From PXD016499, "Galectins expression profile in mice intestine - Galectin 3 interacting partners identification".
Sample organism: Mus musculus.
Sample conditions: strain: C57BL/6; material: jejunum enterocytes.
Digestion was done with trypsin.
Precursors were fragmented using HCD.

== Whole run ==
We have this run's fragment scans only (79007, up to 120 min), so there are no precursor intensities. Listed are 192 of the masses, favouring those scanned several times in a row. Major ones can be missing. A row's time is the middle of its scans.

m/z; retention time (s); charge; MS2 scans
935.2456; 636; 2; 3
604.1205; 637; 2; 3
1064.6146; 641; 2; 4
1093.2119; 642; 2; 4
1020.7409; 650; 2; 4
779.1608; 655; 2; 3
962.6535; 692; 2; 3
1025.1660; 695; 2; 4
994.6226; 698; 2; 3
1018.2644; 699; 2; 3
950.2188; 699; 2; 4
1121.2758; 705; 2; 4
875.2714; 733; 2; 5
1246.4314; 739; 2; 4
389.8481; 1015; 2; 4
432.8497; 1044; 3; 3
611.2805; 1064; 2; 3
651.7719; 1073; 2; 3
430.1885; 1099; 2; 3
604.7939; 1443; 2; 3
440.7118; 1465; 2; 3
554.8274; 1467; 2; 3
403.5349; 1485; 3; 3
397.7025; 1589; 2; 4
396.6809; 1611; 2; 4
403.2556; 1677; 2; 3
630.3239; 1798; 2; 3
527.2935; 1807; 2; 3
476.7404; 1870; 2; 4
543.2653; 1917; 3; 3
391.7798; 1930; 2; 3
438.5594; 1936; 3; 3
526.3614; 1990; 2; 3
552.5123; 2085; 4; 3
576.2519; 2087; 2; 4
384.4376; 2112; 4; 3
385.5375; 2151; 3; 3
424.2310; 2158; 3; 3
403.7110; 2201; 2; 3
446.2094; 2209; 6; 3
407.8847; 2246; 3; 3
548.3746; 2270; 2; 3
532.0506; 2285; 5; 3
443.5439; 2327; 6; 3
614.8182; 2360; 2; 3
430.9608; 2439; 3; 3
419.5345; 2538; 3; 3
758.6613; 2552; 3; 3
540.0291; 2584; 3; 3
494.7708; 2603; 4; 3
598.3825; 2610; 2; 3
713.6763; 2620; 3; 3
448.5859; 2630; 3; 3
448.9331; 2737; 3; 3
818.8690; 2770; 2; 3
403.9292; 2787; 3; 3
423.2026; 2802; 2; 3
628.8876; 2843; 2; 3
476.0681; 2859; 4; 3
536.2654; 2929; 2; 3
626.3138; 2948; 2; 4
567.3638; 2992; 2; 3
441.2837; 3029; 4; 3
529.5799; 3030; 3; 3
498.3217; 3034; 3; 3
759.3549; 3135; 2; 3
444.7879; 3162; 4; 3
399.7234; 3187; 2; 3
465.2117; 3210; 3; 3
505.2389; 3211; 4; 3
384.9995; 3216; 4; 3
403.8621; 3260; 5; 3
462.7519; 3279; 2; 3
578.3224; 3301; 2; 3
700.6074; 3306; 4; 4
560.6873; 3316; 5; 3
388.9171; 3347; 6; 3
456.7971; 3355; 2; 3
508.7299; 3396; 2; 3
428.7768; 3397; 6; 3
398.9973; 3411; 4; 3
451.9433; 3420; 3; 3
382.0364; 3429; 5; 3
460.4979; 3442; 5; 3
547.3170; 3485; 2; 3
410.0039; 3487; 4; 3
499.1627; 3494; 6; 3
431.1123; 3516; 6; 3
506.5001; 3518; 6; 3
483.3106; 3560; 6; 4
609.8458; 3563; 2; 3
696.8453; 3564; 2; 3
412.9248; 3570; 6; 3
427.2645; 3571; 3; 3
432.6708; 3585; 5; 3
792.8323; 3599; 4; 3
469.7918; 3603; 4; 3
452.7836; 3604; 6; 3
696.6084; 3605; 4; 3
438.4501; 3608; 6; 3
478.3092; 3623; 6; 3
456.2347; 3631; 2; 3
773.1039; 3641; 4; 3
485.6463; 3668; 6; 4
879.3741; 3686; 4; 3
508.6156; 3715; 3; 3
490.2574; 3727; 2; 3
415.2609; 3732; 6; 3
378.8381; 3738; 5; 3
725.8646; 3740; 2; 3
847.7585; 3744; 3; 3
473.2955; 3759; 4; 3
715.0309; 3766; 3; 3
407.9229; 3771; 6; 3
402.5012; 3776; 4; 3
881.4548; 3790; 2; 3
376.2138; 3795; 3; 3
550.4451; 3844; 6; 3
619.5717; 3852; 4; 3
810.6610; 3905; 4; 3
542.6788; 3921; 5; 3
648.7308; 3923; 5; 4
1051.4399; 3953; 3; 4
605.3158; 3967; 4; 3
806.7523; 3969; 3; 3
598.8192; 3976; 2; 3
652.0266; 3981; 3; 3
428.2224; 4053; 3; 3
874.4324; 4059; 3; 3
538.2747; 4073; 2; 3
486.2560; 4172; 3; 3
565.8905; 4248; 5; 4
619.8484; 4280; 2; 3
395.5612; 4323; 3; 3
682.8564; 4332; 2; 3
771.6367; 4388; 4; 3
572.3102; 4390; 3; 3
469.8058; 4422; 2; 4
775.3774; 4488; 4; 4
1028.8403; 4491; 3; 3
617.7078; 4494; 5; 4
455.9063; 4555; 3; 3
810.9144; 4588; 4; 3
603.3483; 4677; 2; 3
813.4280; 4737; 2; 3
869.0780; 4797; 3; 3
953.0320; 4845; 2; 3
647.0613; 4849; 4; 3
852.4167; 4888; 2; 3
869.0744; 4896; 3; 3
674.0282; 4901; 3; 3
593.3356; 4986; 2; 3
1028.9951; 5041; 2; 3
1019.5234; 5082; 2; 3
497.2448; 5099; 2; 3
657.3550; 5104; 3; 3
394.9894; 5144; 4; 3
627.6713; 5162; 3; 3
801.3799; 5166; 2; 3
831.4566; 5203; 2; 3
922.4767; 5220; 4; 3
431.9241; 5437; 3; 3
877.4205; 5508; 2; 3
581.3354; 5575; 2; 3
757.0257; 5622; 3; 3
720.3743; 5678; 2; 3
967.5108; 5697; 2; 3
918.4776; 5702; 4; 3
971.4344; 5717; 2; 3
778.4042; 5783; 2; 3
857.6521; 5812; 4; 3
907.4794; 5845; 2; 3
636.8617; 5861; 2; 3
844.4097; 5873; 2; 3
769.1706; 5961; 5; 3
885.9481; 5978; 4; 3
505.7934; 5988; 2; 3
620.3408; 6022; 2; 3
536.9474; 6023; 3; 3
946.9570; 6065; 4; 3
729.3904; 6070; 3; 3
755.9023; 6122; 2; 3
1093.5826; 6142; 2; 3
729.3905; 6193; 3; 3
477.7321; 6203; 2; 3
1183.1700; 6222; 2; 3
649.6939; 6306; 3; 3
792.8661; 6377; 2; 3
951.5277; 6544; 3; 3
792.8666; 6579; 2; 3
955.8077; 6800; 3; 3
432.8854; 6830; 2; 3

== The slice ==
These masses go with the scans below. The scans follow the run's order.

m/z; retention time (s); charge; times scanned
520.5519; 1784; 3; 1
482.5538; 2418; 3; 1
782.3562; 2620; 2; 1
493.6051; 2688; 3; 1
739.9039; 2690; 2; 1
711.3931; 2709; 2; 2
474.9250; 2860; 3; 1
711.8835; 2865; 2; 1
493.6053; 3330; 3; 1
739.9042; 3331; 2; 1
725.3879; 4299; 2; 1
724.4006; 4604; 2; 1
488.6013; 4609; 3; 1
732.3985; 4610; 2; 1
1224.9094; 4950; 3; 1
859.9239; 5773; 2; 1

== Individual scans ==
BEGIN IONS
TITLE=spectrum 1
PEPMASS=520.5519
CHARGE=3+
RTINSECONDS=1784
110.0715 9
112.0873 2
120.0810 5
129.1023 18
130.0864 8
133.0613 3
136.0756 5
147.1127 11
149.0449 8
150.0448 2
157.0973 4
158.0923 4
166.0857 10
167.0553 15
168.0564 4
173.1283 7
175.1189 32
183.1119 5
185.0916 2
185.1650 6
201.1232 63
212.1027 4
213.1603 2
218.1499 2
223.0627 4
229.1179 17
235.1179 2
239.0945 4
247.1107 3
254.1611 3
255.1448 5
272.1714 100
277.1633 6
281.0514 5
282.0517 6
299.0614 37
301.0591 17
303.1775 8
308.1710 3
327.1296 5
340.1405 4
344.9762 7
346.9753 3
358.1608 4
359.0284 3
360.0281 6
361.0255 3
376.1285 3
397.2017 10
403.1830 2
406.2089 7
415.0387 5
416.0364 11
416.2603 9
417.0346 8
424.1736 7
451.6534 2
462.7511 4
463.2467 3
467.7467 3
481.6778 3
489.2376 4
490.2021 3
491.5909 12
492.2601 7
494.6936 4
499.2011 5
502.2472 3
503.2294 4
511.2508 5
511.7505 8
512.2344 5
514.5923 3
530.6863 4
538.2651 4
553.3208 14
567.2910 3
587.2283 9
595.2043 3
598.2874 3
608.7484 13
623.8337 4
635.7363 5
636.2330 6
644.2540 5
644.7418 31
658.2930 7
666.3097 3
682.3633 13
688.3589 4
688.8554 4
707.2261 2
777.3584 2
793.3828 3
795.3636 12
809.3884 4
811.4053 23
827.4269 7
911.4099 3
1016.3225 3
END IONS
Sequence: VEGTPNDPNPNDPR, carrying a calcium ion in place of two protons (+37.947 Da) at an undetermined site
Probability correct: 0.40
Also possible: something unlisted - 0.60
Peak assignments: y1 +R (175.1189), y2 +P (272.1714), y7 (809.3884), y10++ +PND(+37.95) (587.2283), b2 +VE (229.1179), b6 (598.2874), y1-NH3 (158.0923), y2-H2O (254.1611), y2-NH3 (255.1448), a2 (201.1232), int(PND) (327.1296), immonium R-NH3 (112.0873)

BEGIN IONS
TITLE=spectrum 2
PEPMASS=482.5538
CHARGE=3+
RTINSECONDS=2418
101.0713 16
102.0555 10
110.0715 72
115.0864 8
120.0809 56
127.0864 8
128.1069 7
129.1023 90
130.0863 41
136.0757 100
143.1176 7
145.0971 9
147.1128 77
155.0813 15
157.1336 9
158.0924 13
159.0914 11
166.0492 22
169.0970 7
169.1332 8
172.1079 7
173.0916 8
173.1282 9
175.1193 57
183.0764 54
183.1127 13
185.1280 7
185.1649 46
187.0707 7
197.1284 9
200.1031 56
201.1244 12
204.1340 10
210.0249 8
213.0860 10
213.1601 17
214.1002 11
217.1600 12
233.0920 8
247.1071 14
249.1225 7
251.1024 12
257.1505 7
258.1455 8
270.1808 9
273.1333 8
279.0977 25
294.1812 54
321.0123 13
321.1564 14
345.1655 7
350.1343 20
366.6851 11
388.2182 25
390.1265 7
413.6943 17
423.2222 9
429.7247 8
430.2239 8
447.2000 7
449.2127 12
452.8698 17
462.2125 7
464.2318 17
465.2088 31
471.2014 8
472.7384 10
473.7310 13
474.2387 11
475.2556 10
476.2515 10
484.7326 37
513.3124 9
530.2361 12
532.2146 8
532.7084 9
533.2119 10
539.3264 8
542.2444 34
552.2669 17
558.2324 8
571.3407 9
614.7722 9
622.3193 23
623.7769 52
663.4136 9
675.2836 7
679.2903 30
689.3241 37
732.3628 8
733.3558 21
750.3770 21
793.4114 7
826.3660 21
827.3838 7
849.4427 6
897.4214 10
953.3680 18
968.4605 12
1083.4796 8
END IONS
Sequence: AQYDAAHHEEFK
Probability correct: 0.99
Peak assignments: y1 +K (147.1128), y2 +F (294.1812), y3 +E (423.2222), y4 +E (552.2669), y5 +H (689.3241), y5++ (345.1655), y6++ +H (413.6943), y7 +A (897.4214), y7++ (449.2127), y8 +A (968.4605), y8++ (484.7326), y9 +D (1083.4796), y9++ (542.2444), y10++ +Y (623.7769), b2 +AQ (200.1031), y1-H2O (129.1023), y1-NH3 (130.0863), y10-H2O++ (614.7722), y11-NH3++ (679.2903), b2-NH3 (183.0764), a2 (172.1079), int(DA) (187.0707), int(YD-CO) (251.1024), int(YD) (279.0977), int(YDA) (350.1343), int(HHEE) (533.2119), immonium Q (101.0713), immonium E (102.0555), immonium H (110.0715), immonium F (120.0809), immonium Y (136.0757)

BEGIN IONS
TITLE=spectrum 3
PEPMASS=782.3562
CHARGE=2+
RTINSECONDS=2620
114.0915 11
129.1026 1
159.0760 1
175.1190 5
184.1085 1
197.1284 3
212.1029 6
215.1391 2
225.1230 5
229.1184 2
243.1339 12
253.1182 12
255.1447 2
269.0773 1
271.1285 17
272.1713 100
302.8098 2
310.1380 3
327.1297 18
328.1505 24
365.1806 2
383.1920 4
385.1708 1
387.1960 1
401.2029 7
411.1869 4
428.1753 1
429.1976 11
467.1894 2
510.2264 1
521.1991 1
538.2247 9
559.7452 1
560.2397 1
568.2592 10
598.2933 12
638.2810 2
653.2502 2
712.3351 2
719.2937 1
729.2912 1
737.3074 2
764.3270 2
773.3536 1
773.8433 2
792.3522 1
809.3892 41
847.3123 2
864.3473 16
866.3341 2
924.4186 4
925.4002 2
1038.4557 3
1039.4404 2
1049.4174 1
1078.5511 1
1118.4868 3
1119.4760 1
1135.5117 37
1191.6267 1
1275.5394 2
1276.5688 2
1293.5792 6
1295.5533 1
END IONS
Sequence: (+42.01)-VEGTPNDPNPNDPR
Probability correct: 0.85
Also possible: something unlisted - 0.15
Peak assignments: y1 +R (175.1190), y2 +P (272.1713), y3 +D (387.1960), y5 +PN (598.2933), y6 +N (712.3351), y7 +P (809.3892), y8 +D (924.4186), y9 +N (1038.4557), y10 +P (1135.5117), y10++ (568.2592), y12 +GT (1293.5792), b2 +(+42.01)-VE (271.1285), b3 +G (328.1505), b4 +T (429.1976), y2-NH3 (255.1447), y10-NH3 (1118.4868), y10-NH3++ (559.7452), b2-H2O (253.1182), b3-H2O (310.1380), b4-H2O (411.1869), b7-H2O (737.3074), a1 (114.0915), a2 (243.1339), a4 (401.2029), p-H2O++ (773.3536), p-NH3++ (773.8433), int(GT) (159.0760), int(PN-CO) (184.1085), int(PN) (212.1029), int(PND) (327.1297), int(EGTP) (385.1708), int(TPND) (428.1753), int(PNDPN) (538.2247)

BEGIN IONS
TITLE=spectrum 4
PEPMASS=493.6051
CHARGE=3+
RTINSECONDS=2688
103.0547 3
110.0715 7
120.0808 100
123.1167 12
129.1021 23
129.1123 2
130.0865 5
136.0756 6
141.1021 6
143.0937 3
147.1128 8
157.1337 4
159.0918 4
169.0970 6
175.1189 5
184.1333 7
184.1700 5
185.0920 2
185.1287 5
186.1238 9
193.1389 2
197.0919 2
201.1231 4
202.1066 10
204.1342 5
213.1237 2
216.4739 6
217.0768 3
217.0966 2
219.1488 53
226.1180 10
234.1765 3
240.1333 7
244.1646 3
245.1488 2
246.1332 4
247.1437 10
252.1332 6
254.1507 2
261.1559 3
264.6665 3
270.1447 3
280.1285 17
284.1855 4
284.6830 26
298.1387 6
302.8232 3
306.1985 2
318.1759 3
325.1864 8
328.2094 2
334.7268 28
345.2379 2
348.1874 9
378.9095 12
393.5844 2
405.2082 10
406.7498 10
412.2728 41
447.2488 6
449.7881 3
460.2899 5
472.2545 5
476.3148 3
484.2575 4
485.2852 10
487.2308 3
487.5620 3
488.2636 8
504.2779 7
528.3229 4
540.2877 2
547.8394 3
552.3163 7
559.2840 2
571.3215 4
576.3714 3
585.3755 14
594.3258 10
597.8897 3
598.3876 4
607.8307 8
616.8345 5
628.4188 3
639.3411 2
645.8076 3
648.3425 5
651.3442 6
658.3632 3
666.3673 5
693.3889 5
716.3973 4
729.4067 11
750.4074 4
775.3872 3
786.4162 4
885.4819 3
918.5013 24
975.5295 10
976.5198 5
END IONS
Sequence: none found

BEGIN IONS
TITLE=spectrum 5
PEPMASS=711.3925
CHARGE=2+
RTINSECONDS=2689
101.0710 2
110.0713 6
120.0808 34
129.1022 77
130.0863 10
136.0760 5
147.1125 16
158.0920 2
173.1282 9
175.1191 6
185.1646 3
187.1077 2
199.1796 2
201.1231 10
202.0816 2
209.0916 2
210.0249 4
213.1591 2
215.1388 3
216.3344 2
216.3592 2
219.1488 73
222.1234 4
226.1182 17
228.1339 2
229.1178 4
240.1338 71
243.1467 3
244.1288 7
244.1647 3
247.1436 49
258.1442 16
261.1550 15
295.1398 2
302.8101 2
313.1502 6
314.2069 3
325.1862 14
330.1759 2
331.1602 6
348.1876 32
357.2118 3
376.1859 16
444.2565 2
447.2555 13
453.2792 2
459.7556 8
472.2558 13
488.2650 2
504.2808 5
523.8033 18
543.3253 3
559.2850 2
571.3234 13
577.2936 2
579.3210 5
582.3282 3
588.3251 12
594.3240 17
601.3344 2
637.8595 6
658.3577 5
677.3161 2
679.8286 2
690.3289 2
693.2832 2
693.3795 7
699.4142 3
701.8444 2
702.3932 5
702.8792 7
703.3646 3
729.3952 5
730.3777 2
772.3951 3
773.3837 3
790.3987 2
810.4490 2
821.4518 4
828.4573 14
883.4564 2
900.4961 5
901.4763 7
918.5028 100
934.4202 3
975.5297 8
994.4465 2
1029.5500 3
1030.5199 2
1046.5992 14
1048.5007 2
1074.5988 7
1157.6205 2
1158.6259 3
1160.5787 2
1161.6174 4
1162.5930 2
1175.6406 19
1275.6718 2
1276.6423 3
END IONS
Sequence: FVEKPQVFVSNK
Probability correct: 0.99
Peak assignments: y1 +K (147.1125), y2 +N (261.1550), y3 +S (348.1876), y4 +V (447.2555), y5 +F (594.3240), y7 +QV (821.4518), y8 +P (918.5028), y8++ (459.7556), y9 +K (1046.5992), y9++ (523.8033), y10 +E (1175.6406), y10++ (588.3251), y11++ +V (637.8595), b2 +FV (247.1436), b3 +E (376.1859), b4 +K (504.2808), b5 +P (601.3344), b6 +Q (729.3952), b7 +V (828.4573), b8 +F (975.5297), b8++ (488.2650), b9 +V (1074.5988), b11 +SN (1275.6718), y1-H2O (129.1022), y1-NH3 (130.0863), y2-H2O (243.1467), y2-NH3 (244.1288), y3-H2O (330.1759), y3-NH3 (331.1602), y5-NH3 (577.2936), y8-H2O (900.4961), y8-NH3 (901.4763), y10-H2O (1157.6205), y10-H2O++ (579.3210), b7-H2O (810.4490), a2 (219.1488), p-H2O++ (702.3932), p-NH3++ (702.8792), int(VS) (187.1077), int(VE-CO) (201.1231), int(SN) (202.0816), int(PQ) (226.1182), int(QV) (228.1339), int(VE) (229.1178), int(EK-H2O) (240.1338), int(EK) (258.1442), int(PQV) (325.1862), int(VEK) (357.2118), int(KPQV) (453.2792), int(PQVF) (472.2558), int(PQVFV) (571.3234), int(PQVFVS) (658.3577), immonium Q (101.0710), immonium F (120.0808)

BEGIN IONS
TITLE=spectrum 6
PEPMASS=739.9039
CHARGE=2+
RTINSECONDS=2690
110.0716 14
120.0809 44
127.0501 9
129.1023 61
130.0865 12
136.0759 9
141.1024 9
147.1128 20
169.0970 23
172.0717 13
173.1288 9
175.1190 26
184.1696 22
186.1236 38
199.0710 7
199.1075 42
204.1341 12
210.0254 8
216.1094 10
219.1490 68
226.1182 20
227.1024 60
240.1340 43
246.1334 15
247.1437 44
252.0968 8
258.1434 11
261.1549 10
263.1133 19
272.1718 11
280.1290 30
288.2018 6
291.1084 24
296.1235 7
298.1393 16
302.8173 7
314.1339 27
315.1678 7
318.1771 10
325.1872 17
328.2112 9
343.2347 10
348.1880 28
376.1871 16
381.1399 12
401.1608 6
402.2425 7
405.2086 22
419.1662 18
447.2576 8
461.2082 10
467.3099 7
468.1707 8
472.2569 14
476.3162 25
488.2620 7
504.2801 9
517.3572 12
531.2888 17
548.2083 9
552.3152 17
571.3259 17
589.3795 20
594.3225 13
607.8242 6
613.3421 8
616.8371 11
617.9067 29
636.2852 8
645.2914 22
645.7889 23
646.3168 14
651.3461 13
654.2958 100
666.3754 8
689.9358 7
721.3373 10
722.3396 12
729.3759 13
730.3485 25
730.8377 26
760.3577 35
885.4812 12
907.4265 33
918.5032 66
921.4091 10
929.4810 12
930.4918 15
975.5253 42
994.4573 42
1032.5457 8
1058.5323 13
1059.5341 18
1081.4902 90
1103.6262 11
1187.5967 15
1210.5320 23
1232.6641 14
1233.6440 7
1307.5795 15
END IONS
Sequence: none found

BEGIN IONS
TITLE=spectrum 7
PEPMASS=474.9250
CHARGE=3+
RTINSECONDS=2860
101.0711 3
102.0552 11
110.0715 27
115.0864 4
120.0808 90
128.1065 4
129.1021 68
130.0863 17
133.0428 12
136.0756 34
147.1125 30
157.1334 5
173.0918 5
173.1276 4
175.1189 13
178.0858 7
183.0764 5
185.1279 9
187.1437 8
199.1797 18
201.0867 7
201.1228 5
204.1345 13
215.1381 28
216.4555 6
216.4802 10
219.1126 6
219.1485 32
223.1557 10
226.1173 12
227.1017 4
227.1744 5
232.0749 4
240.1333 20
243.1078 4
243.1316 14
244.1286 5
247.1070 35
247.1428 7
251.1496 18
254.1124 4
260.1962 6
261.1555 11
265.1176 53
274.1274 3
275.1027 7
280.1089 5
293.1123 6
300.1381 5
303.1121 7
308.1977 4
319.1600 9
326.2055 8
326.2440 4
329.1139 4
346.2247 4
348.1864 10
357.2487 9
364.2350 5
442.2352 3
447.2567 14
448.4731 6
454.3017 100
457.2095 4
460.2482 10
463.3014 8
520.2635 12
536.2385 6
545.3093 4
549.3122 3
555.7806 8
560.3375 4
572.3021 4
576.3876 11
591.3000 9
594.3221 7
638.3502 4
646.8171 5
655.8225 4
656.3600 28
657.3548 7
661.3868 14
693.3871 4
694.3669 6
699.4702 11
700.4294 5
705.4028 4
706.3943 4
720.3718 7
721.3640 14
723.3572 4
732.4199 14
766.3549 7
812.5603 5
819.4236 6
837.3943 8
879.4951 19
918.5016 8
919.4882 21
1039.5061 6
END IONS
Relative to scan 5, this peptide measures about 0.98 Da heavier. The peaks in common include scan 5's b2, y1, y2, y3, y4 and y5. Shifted by that mass, divided by the ion's charge: scan 5's y8 to 919.4882, y8++ to 460.2482, y11++ to 638.3502.
Sequence: FVEKPQ(+0.98)VFVSNK
Probability correct: 0.95
Peak assignments: y1 +K (147.1125), y2 +N (261.1555), y3 +S (348.1864), y4 +V (447.2567), y5 +F (594.3221), y6 +V (693.3871), y8 +PQ(+0.98) (919.4882), y8++ (460.2482), y11++ +VEK (638.3502), b2 +FV (247.1428), y1-H2O (129.1021), y1-NH3 (130.0863), y2-NH3 (244.1286), a2 (219.1485), immonium E (102.0552), immonium F (120.0808)

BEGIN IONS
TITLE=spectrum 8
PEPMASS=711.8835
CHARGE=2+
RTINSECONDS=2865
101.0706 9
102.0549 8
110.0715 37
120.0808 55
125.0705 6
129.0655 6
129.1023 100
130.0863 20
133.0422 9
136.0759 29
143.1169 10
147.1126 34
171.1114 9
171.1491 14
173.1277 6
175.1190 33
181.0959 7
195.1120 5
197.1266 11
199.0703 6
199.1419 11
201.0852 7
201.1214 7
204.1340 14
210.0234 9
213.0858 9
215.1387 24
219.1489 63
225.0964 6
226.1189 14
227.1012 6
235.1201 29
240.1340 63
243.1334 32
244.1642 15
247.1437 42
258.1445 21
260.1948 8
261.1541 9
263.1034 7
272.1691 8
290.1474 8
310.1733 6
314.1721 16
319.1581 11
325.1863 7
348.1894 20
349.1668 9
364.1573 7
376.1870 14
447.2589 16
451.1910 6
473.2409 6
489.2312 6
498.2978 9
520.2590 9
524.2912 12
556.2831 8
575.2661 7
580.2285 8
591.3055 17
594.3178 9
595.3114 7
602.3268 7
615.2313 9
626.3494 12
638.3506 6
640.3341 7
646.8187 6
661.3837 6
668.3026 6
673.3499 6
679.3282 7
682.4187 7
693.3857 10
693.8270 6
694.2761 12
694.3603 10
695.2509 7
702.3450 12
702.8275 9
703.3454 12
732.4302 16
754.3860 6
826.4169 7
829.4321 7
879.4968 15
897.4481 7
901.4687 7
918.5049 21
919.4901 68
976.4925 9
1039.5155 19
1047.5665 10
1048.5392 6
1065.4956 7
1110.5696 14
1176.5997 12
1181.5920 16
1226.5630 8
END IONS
The same neutral mass as scan 7, in a different charge state and at about the same time. The peaks in common include that scan's y1, y2, y3, y4, y5, y6, y8 and y11++.
Sequence: FVEKPQ(+0.98)VFVSNK
Probability correct: 0.95
Peak assignments: y1 +K (147.1126), y2 +N (261.1541), y3 +S (348.1894), y4 +V (447.2589), y5 +F (594.3178), y6 +V (693.3857), y8 +PQ(+0.98) (919.4901), y9 +K (1047.5665), y9++ (524.2912), y11++ +VE (638.3506), b2 +FV (247.1437), b3 +E (376.1870), b7 (829.4321), y1-H2O (129.1023), y1-NH3 (130.0863), y8-H2O (901.4687), a2 (219.1489), int(PQ(+0.98)VF) (473.2409), immonium E (102.0549), immonium F (120.0808)

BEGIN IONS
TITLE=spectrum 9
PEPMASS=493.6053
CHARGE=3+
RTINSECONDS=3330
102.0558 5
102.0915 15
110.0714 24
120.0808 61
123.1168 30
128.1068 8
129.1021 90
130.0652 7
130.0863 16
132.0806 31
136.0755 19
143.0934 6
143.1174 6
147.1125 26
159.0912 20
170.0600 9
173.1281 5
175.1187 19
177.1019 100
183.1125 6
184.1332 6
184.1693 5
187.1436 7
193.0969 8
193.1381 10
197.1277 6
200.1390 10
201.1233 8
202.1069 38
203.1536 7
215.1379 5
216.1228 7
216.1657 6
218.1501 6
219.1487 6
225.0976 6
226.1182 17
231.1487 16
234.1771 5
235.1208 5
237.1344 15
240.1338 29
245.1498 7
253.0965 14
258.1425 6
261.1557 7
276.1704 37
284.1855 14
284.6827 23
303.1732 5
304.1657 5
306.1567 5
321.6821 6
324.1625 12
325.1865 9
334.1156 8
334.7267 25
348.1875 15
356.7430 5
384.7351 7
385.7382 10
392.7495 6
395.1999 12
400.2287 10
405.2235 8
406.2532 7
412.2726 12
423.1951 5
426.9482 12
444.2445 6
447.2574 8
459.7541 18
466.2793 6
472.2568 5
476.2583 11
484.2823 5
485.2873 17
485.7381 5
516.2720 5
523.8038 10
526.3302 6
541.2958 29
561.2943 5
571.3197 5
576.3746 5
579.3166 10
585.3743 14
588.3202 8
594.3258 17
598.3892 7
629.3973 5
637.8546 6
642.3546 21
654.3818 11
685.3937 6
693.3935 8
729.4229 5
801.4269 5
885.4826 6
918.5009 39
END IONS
Relative to scan 5, the neutral mass is about 57.02 Da heavier. Shared peaks include scan 5's y3, y4, y5, y8, y8++, y9++, y10++ and y11++. Shifted by that mass: that scan's b2 to 304.1657, b4 to 561.2943, b7 to 885.4826.
Sequence: (+57.02)-FVEKPQVFVSNK
Probability correct: 0.85
Also possible: something unlisted - 0.15
Peak assignments: y1 +K (147.1125), y2 +N (261.1557), y3 +S (348.1875), y4 +V (447.2574), y5 +F (594.3258), y6 +V (693.3935), y8 +PQ (918.5009), y8++ (459.7541), y9++ +K (523.8038), y10++ +E (588.3202), y11++ +V (637.8546), b2 +(+57.02)-FV (304.1657), b4 +EK (561.2943), b7 +PQV (885.4826), y1-H2O (129.1021), y1-NH3 (130.0863), y10-H2O++ (579.3166), a1 (177.1019), a2 (276.1704), int(PQV) (325.1865), int(PQVF) (472.2568), int(PQVFV) (571.3197), immonium E (102.0558), immonium F (120.0808)

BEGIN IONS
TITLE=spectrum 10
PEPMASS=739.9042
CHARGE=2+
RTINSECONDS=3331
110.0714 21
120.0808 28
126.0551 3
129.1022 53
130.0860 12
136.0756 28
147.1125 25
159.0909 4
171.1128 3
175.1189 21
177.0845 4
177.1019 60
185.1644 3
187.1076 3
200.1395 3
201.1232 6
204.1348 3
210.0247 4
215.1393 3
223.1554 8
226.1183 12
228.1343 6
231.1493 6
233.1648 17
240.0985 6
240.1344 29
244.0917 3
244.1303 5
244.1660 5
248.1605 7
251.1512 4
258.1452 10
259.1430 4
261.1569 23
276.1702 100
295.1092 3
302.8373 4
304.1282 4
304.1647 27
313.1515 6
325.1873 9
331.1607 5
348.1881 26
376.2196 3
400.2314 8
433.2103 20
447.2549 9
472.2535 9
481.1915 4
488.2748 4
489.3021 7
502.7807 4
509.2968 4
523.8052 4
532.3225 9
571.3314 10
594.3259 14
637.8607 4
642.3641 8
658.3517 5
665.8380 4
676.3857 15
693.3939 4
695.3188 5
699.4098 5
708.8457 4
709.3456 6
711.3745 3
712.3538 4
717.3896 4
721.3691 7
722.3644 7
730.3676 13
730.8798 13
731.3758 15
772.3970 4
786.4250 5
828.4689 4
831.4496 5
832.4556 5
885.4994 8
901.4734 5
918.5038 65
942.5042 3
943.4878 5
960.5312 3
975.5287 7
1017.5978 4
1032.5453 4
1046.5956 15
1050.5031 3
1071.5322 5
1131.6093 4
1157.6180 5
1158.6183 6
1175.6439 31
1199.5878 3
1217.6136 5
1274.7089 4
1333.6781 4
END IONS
The same neutral mass as scan 9, at another charge and at about the same time. Recurring here: scan 9's y2, y3, y4, y5, y6, y8, y9++ and y11++.
Sequence: (+57.02)-FVEKPQVFVSNK
Probability correct: 0.85
Also possible: something unlisted - 0.15
Peak assignments: y1 +K (147.1125), y2 +N (261.1569), y3 +S (348.1881), y4 +V (447.2549), y5 +F (594.3259), y6 +V (693.3939), y8 +PQ (918.5038), y9 +K (1046.5956), y9++ (523.8052), y10 +E (1175.6439), y11 +V (1274.7089), y11++ (637.8607), b2 +(+57.02)-FV (304.1647), b3 +E (433.2103), b5 +KP (658.3517), b6 +Q (786.4250), b7 +V (885.4994), b8 +F (1032.5453), b9 +V (1131.6093), y1-H2O (129.1022), y1-NH3 (130.0860), y2-NH3 (244.1303), y3-NH3 (331.1607), y8-NH3 (901.4734), y10-H2O (1157.6180), y10-NH3 (1158.6183), a1 (177.1019), a2 (276.1702), int(VS) (187.1076), int(QV-CO) (200.1395), int(PQ) (226.1183), int(QV) (228.1343), int(EK-H2O) (240.1344), int(EK) (258.1452), int(PQV) (325.1873), int(PQVF) (472.2535), immonium F (120.0808)

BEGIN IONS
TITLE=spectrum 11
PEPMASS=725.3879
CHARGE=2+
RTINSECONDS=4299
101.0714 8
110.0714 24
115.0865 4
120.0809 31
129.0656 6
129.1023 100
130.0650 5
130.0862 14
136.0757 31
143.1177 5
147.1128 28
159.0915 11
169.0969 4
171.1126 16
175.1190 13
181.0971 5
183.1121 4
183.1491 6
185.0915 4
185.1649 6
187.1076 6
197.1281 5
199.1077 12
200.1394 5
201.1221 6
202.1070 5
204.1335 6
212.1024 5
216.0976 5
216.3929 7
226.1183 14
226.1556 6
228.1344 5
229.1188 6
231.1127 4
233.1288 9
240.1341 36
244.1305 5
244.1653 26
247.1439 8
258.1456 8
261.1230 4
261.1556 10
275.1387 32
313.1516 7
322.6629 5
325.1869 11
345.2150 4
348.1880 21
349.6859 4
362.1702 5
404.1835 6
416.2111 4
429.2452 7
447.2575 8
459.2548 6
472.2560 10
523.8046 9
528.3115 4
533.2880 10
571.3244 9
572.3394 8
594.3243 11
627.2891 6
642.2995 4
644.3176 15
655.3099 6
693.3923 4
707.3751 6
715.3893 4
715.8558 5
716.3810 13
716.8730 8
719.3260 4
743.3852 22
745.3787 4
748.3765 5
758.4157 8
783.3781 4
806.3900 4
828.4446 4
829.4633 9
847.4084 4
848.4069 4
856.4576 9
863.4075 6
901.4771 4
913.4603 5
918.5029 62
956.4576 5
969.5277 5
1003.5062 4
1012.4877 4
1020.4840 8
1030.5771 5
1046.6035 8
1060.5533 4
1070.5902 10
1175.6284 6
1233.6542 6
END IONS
Relative to scan 5, this peptide measures about 27.99 Da heavier. Shared peaks include scan 5's y1, y2, y3, y4, y5, y8, y9 and y9++. Shifted by that mass: that scan's b2 to 275.1387, b3 to 404.1835, b7 to 856.4576.
Sequence: (+27.99)-FVEKPQVFVSNK
Probability correct: 0.85
Also possible: something unlisted - 0.15
Peak assignments: y1 +K (147.1128), y2 +N (261.1556), y3 +S (348.1880), y4 +V (447.2575), y5 +F (594.3243), y6 +V (693.3923), y8 +PQ (918.5029), y9 +K (1046.6035), y9++ (523.8046), b2 +(+27.99)-FV (275.1387), b3 +E (404.1835), b7 (856.4576), y1-H2O (129.1023), y1-NH3 (130.0862), y2-NH3 (244.1305), y4-H2O (429.2452), y8-NH3 (901.4771), a2 (247.1439), p-H2O++ (716.3810), p-NH3++ (716.8730), int(PQV) (325.1869), int(PQVF) (472.2560), int(PQVFV) (571.3244), immonium Q (101.0714), immonium F (120.0809)

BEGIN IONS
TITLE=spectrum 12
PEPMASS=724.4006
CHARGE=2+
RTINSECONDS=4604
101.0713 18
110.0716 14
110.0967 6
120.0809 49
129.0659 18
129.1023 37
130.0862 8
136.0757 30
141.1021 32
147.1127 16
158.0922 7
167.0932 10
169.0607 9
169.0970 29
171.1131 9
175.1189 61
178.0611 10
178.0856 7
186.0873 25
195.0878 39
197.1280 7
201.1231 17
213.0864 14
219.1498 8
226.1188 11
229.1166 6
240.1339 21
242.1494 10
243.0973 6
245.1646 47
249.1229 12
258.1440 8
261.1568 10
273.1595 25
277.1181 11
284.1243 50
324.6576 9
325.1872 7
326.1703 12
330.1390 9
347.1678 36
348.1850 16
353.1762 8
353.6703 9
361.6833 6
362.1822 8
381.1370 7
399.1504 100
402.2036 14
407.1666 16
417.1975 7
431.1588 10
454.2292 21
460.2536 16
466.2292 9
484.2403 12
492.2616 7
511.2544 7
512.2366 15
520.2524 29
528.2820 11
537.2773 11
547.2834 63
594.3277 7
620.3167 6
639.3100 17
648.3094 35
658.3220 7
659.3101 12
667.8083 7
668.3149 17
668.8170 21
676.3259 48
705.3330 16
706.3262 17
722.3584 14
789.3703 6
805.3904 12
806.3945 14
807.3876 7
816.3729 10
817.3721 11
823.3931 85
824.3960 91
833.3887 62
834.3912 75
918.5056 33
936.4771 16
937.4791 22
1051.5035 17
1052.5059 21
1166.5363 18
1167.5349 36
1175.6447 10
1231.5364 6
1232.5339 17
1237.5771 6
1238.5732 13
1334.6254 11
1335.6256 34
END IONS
Sequence: (+26.02)-FVEKPQVFVSNK
Probability correct: 0.35
Also possible: something unlisted - 0.65
Peak assignments: y1 +K (147.1127), y2 +N (261.1568), y3 +S (348.1850), y5 +FV (594.3277), y8 +PQV (918.5056), y10 +EK (1175.6447), b2 +(+26.02)-FV (273.1595), b3 +E (402.2036), y1-H2O (129.1023), y1-NH3 (130.0862), a2 (245.1646), immonium Q (101.0713), immonium F (120.0809)

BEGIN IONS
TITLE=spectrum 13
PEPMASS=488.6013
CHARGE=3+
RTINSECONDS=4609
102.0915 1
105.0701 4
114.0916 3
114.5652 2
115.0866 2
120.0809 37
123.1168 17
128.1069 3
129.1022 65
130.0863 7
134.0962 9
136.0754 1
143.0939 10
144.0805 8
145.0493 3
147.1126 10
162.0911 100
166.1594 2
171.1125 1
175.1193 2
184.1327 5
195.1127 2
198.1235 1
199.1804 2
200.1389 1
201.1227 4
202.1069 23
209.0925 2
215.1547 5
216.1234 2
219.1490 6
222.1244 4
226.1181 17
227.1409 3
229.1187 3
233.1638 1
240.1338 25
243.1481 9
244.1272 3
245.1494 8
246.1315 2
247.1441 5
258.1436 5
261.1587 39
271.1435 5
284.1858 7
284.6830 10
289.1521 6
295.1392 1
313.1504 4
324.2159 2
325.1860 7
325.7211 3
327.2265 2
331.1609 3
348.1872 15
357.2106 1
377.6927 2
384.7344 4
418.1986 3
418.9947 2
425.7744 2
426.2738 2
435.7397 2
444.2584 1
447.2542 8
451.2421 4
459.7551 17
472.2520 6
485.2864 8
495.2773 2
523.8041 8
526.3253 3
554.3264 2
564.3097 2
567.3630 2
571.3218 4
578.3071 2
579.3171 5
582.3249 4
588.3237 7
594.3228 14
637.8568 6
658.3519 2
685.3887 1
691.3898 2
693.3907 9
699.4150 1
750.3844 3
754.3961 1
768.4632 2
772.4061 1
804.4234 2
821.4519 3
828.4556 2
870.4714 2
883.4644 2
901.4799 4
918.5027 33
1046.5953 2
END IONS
Compared with scan 10, the neutral mass is about 15.01 Da lighter. Recurring here: scan 10's y3, y4, y5, y6, y8, y9, y9++ and y11++. Shifted by that mass: that scan's b2 to 289.1521, b3 to 418.1986, b7 to 870.4714.
Sequence: (+42.01)-FVEKPQVFVSNK
Probability correct: 0.85
Also possible: something unlisted - 0.15
Peak assignments: y1 +K (147.1126), y2 +N (261.1587), y3 +S (348.1872), y4 +V (447.2542), y5 +F (594.3228), y6 +V (693.3907), y7 +Q (821.4519), y8 +P (918.5027), y8++ (459.7551), y9 +K (1046.5953), y9++ (523.8041), y10++ +E (588.3237), y11++ +V (637.8568), b2 +(+42.01)-FV (289.1521), b3 +E (418.1986), b7 (870.4714), b7++ (435.7397), y1-H2O (129.1022), y1-NH3 (130.0863), y2-NH3 (244.1272), y3-NH3 (331.1609), y7-NH3 (804.4234), y8-NH3 (901.4799), y8-NH3++ (451.2421), y10-H2O++ (579.3171), b2-H2O (271.1435), b6-NH3++ (377.6927), a1 (162.0911), int(PQ-CO) (198.1235), int(VE-CO) (201.1227), int(VF-CO) (219.1490), int(PQ) (226.1181), int(VE) (229.1187), int(EK-H2O) (240.1338), int(VF) (247.1441), int(EK) (258.1436), int(PQV) (325.1860), int(VEK) (357.2106), int(PQVF) (472.2520), int(PQVFV) (571.3218), int(PQVFVS) (658.3519), immonium F (120.0809)

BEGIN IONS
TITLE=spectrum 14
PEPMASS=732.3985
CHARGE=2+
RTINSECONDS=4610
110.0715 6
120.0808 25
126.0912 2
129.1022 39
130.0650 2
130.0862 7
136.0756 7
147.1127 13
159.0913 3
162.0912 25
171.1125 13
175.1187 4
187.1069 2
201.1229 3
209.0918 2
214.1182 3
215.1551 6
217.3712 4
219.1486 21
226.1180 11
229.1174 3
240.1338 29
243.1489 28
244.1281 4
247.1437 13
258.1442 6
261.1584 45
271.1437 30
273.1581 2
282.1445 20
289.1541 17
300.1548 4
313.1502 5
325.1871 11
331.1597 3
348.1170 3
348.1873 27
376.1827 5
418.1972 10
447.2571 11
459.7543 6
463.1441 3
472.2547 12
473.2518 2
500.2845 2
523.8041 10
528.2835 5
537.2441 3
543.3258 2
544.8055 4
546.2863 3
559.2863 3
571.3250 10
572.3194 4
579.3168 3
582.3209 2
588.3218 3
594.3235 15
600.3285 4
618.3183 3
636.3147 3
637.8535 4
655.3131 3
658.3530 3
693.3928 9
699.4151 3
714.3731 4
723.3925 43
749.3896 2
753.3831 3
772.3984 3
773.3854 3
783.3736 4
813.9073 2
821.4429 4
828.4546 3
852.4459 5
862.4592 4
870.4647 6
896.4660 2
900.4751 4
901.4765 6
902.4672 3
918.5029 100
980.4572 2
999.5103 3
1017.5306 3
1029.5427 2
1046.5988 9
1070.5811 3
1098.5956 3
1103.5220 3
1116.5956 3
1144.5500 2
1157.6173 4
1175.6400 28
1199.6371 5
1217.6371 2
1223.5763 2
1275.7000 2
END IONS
Same neutral mass as scan 13, at another charge and at about the same time. Recurring here: scan 13's y6, y7, y8, y8++, y9, y9++, y10++ and y11++.
Sequence: (+42.01)-FVEKPQVFVSNK
Probability correct: 0.85
Also possible: something unlisted - 0.15
Peak assignments: y1 +K (147.1127), y2 +N (261.1584), y3 +S (348.1873), y4 +V (447.2571), y5 +F (594.3235), y6 +V (693.3928), y7 +Q (821.4429), y8 +P (918.5029), y8++ (459.7543), y9 +K (1046.5988), y9++ (523.8041), y10 +E (1175.6400), y10++ (588.3218), y11++ +V (637.8535), b2 +(+42.01)-FV (289.1541), b3 +E (418.1972), b4 +K (546.2863), b7 +PQV (870.4647), b8 +F (1017.5306), b9 +V (1116.5956), y1-H2O (129.1022), y1-NH3 (130.0862), y2-NH3 (244.1281), y3-NH3 (331.1597), y8-NH3 (901.4765), y10-H2O (1157.6173), y10-H2O++ (579.3168), b2-H2O (271.1437), b4-H2O (528.2835), b6-H2O (753.3831), b9-H2O (1098.5956), a1 (162.0912), p-H2O++ (723.3925), int(VS) (187.1069), int(VE-CO) (201.1229), int(VF-CO) (219.1486), int(PQ) (226.1180), int(VE) (229.1174), int(EK-H2O) (240.1338), int(VF) (247.1437), int(EK) (258.1442), int(PQV) (325.1871), int(PQVF) (472.2547), int(PQVFV) (571.3250), int(PQVFVS) (658.3530), immonium F (120.0808)

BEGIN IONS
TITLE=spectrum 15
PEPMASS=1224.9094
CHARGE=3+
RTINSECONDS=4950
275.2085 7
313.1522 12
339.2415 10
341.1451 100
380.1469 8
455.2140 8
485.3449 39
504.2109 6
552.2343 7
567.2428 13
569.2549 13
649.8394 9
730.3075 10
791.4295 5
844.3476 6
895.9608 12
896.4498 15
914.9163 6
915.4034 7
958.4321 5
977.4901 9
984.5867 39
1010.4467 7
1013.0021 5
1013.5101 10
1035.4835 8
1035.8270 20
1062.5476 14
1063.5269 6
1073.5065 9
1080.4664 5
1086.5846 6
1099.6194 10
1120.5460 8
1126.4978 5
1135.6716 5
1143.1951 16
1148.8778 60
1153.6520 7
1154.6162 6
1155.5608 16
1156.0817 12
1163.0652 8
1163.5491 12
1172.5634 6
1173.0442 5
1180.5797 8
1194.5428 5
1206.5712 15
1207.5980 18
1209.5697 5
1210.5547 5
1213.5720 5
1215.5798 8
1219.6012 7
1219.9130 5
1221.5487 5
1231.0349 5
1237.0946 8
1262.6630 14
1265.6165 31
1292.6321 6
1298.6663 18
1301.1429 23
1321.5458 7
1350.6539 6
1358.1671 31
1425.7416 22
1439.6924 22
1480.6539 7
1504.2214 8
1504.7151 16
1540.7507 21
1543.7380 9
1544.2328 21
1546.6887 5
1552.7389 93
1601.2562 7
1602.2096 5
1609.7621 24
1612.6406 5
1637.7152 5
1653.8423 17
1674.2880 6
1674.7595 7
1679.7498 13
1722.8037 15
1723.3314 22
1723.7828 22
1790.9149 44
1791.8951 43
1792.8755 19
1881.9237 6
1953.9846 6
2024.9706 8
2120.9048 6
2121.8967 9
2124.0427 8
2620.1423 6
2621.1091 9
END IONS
Sequence: VEPENPEYNAGYADVAYHLDYYDGNSLQPLKK
Probability correct: 0.99
Peak assignments: y2 +KK (275.2085), y4 +PL (485.3449), y9 (984.5867), y10 +D (1099.6194), y11 +Y (1262.6630), y12 +Y (1425.7416), y13 +D (1540.7507), y14 +L (1653.8423), y15 +H (1790.9149), y15++ (895.9608), y16 +Y (1953.9846), y16++ (977.4901), y17 +A (2024.9706), y17++ (1013.0021), y18 +V (2124.0427), y18++ (1062.5476), y20++ +AD (1155.5608), y21++ +Y (1237.0946), y22++ +G (1265.6165), y23++ +A (1301.1429), y24++ +N (1358.1671), y25++ +Y (1439.6924), y26++ +E (1504.2214), y27++ +P (1552.7389), y28++ +N (1609.7621), y29++ +E (1674.2880), y30++ +P (1722.8037), y30+++ (1148.8778), b4 (455.2140), b5 +N (569.2549), b8 +PEY (958.4321), b18++ (1010.4467), y23-NH3++ (1292.6321), y27-H2O++ (1543.7380), y27-NH3++ (1544.2328), y28-NH3++ (1601.2562), b5-NH3 (552.2343), int(PLK) (339.2415), int(PEN) (341.1451), int(NPEY) (504.2109), int(PENPE) (567.2428), int(PENPEY) (730.3075), y17++ M+1 (1013.5101), y26++ M+1 (1504.7151)

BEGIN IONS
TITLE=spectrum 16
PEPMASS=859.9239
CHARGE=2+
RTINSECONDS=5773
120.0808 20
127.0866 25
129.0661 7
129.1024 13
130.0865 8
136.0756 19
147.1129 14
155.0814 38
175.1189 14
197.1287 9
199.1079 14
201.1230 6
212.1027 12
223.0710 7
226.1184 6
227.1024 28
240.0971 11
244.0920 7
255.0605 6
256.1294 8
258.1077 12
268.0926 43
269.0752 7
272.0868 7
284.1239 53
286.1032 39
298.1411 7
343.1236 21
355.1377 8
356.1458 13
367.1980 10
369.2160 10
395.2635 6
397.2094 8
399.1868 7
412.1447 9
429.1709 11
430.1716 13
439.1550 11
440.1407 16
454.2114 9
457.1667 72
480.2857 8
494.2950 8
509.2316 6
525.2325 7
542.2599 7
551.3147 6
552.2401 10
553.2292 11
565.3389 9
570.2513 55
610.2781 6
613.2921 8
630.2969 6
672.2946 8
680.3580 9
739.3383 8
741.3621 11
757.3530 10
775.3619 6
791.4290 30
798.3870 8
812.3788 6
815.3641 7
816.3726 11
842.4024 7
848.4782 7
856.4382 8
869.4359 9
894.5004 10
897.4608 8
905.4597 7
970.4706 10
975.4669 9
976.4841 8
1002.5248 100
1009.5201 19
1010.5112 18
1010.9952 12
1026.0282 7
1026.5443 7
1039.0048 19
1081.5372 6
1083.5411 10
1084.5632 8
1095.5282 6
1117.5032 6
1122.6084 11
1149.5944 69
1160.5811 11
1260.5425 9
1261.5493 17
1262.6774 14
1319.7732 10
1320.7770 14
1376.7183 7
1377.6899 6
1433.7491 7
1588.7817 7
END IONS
Sequence: no confident match

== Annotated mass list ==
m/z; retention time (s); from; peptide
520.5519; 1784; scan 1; VEGTPNDPNPNDPR and a calcium ion in place of two protons (+37.947 Da), position not fixed by the fragments (only a guess)
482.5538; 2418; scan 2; AQYDAAHHEEFK
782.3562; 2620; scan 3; (+42.01)-VEGTPNDPNPNDPR
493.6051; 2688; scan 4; no label
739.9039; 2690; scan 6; no label
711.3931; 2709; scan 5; FVEKPQVFVSNK
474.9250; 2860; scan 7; FVEKPQ(+0.98)VFVSNK
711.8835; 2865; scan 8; FVEKPQ(+0.98)VFVSNK
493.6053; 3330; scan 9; (+57.02)-FVEKPQVFVSNK
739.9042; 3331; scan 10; (+57.02)-FVEKPQVFVSNK
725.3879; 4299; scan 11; (+27.99)-FVEKPQVFVSNK
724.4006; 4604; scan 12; (+26.02)-FVEKPQVFVSNK (only a guess)
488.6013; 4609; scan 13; (+42.01)-FVEKPQVFVSNK
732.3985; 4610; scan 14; (+42.01)-FVEKPQVFVSNK
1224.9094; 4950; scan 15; VEPENPEYNAGYADVAYHLDYYDGNSLQPLKK
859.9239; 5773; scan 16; no label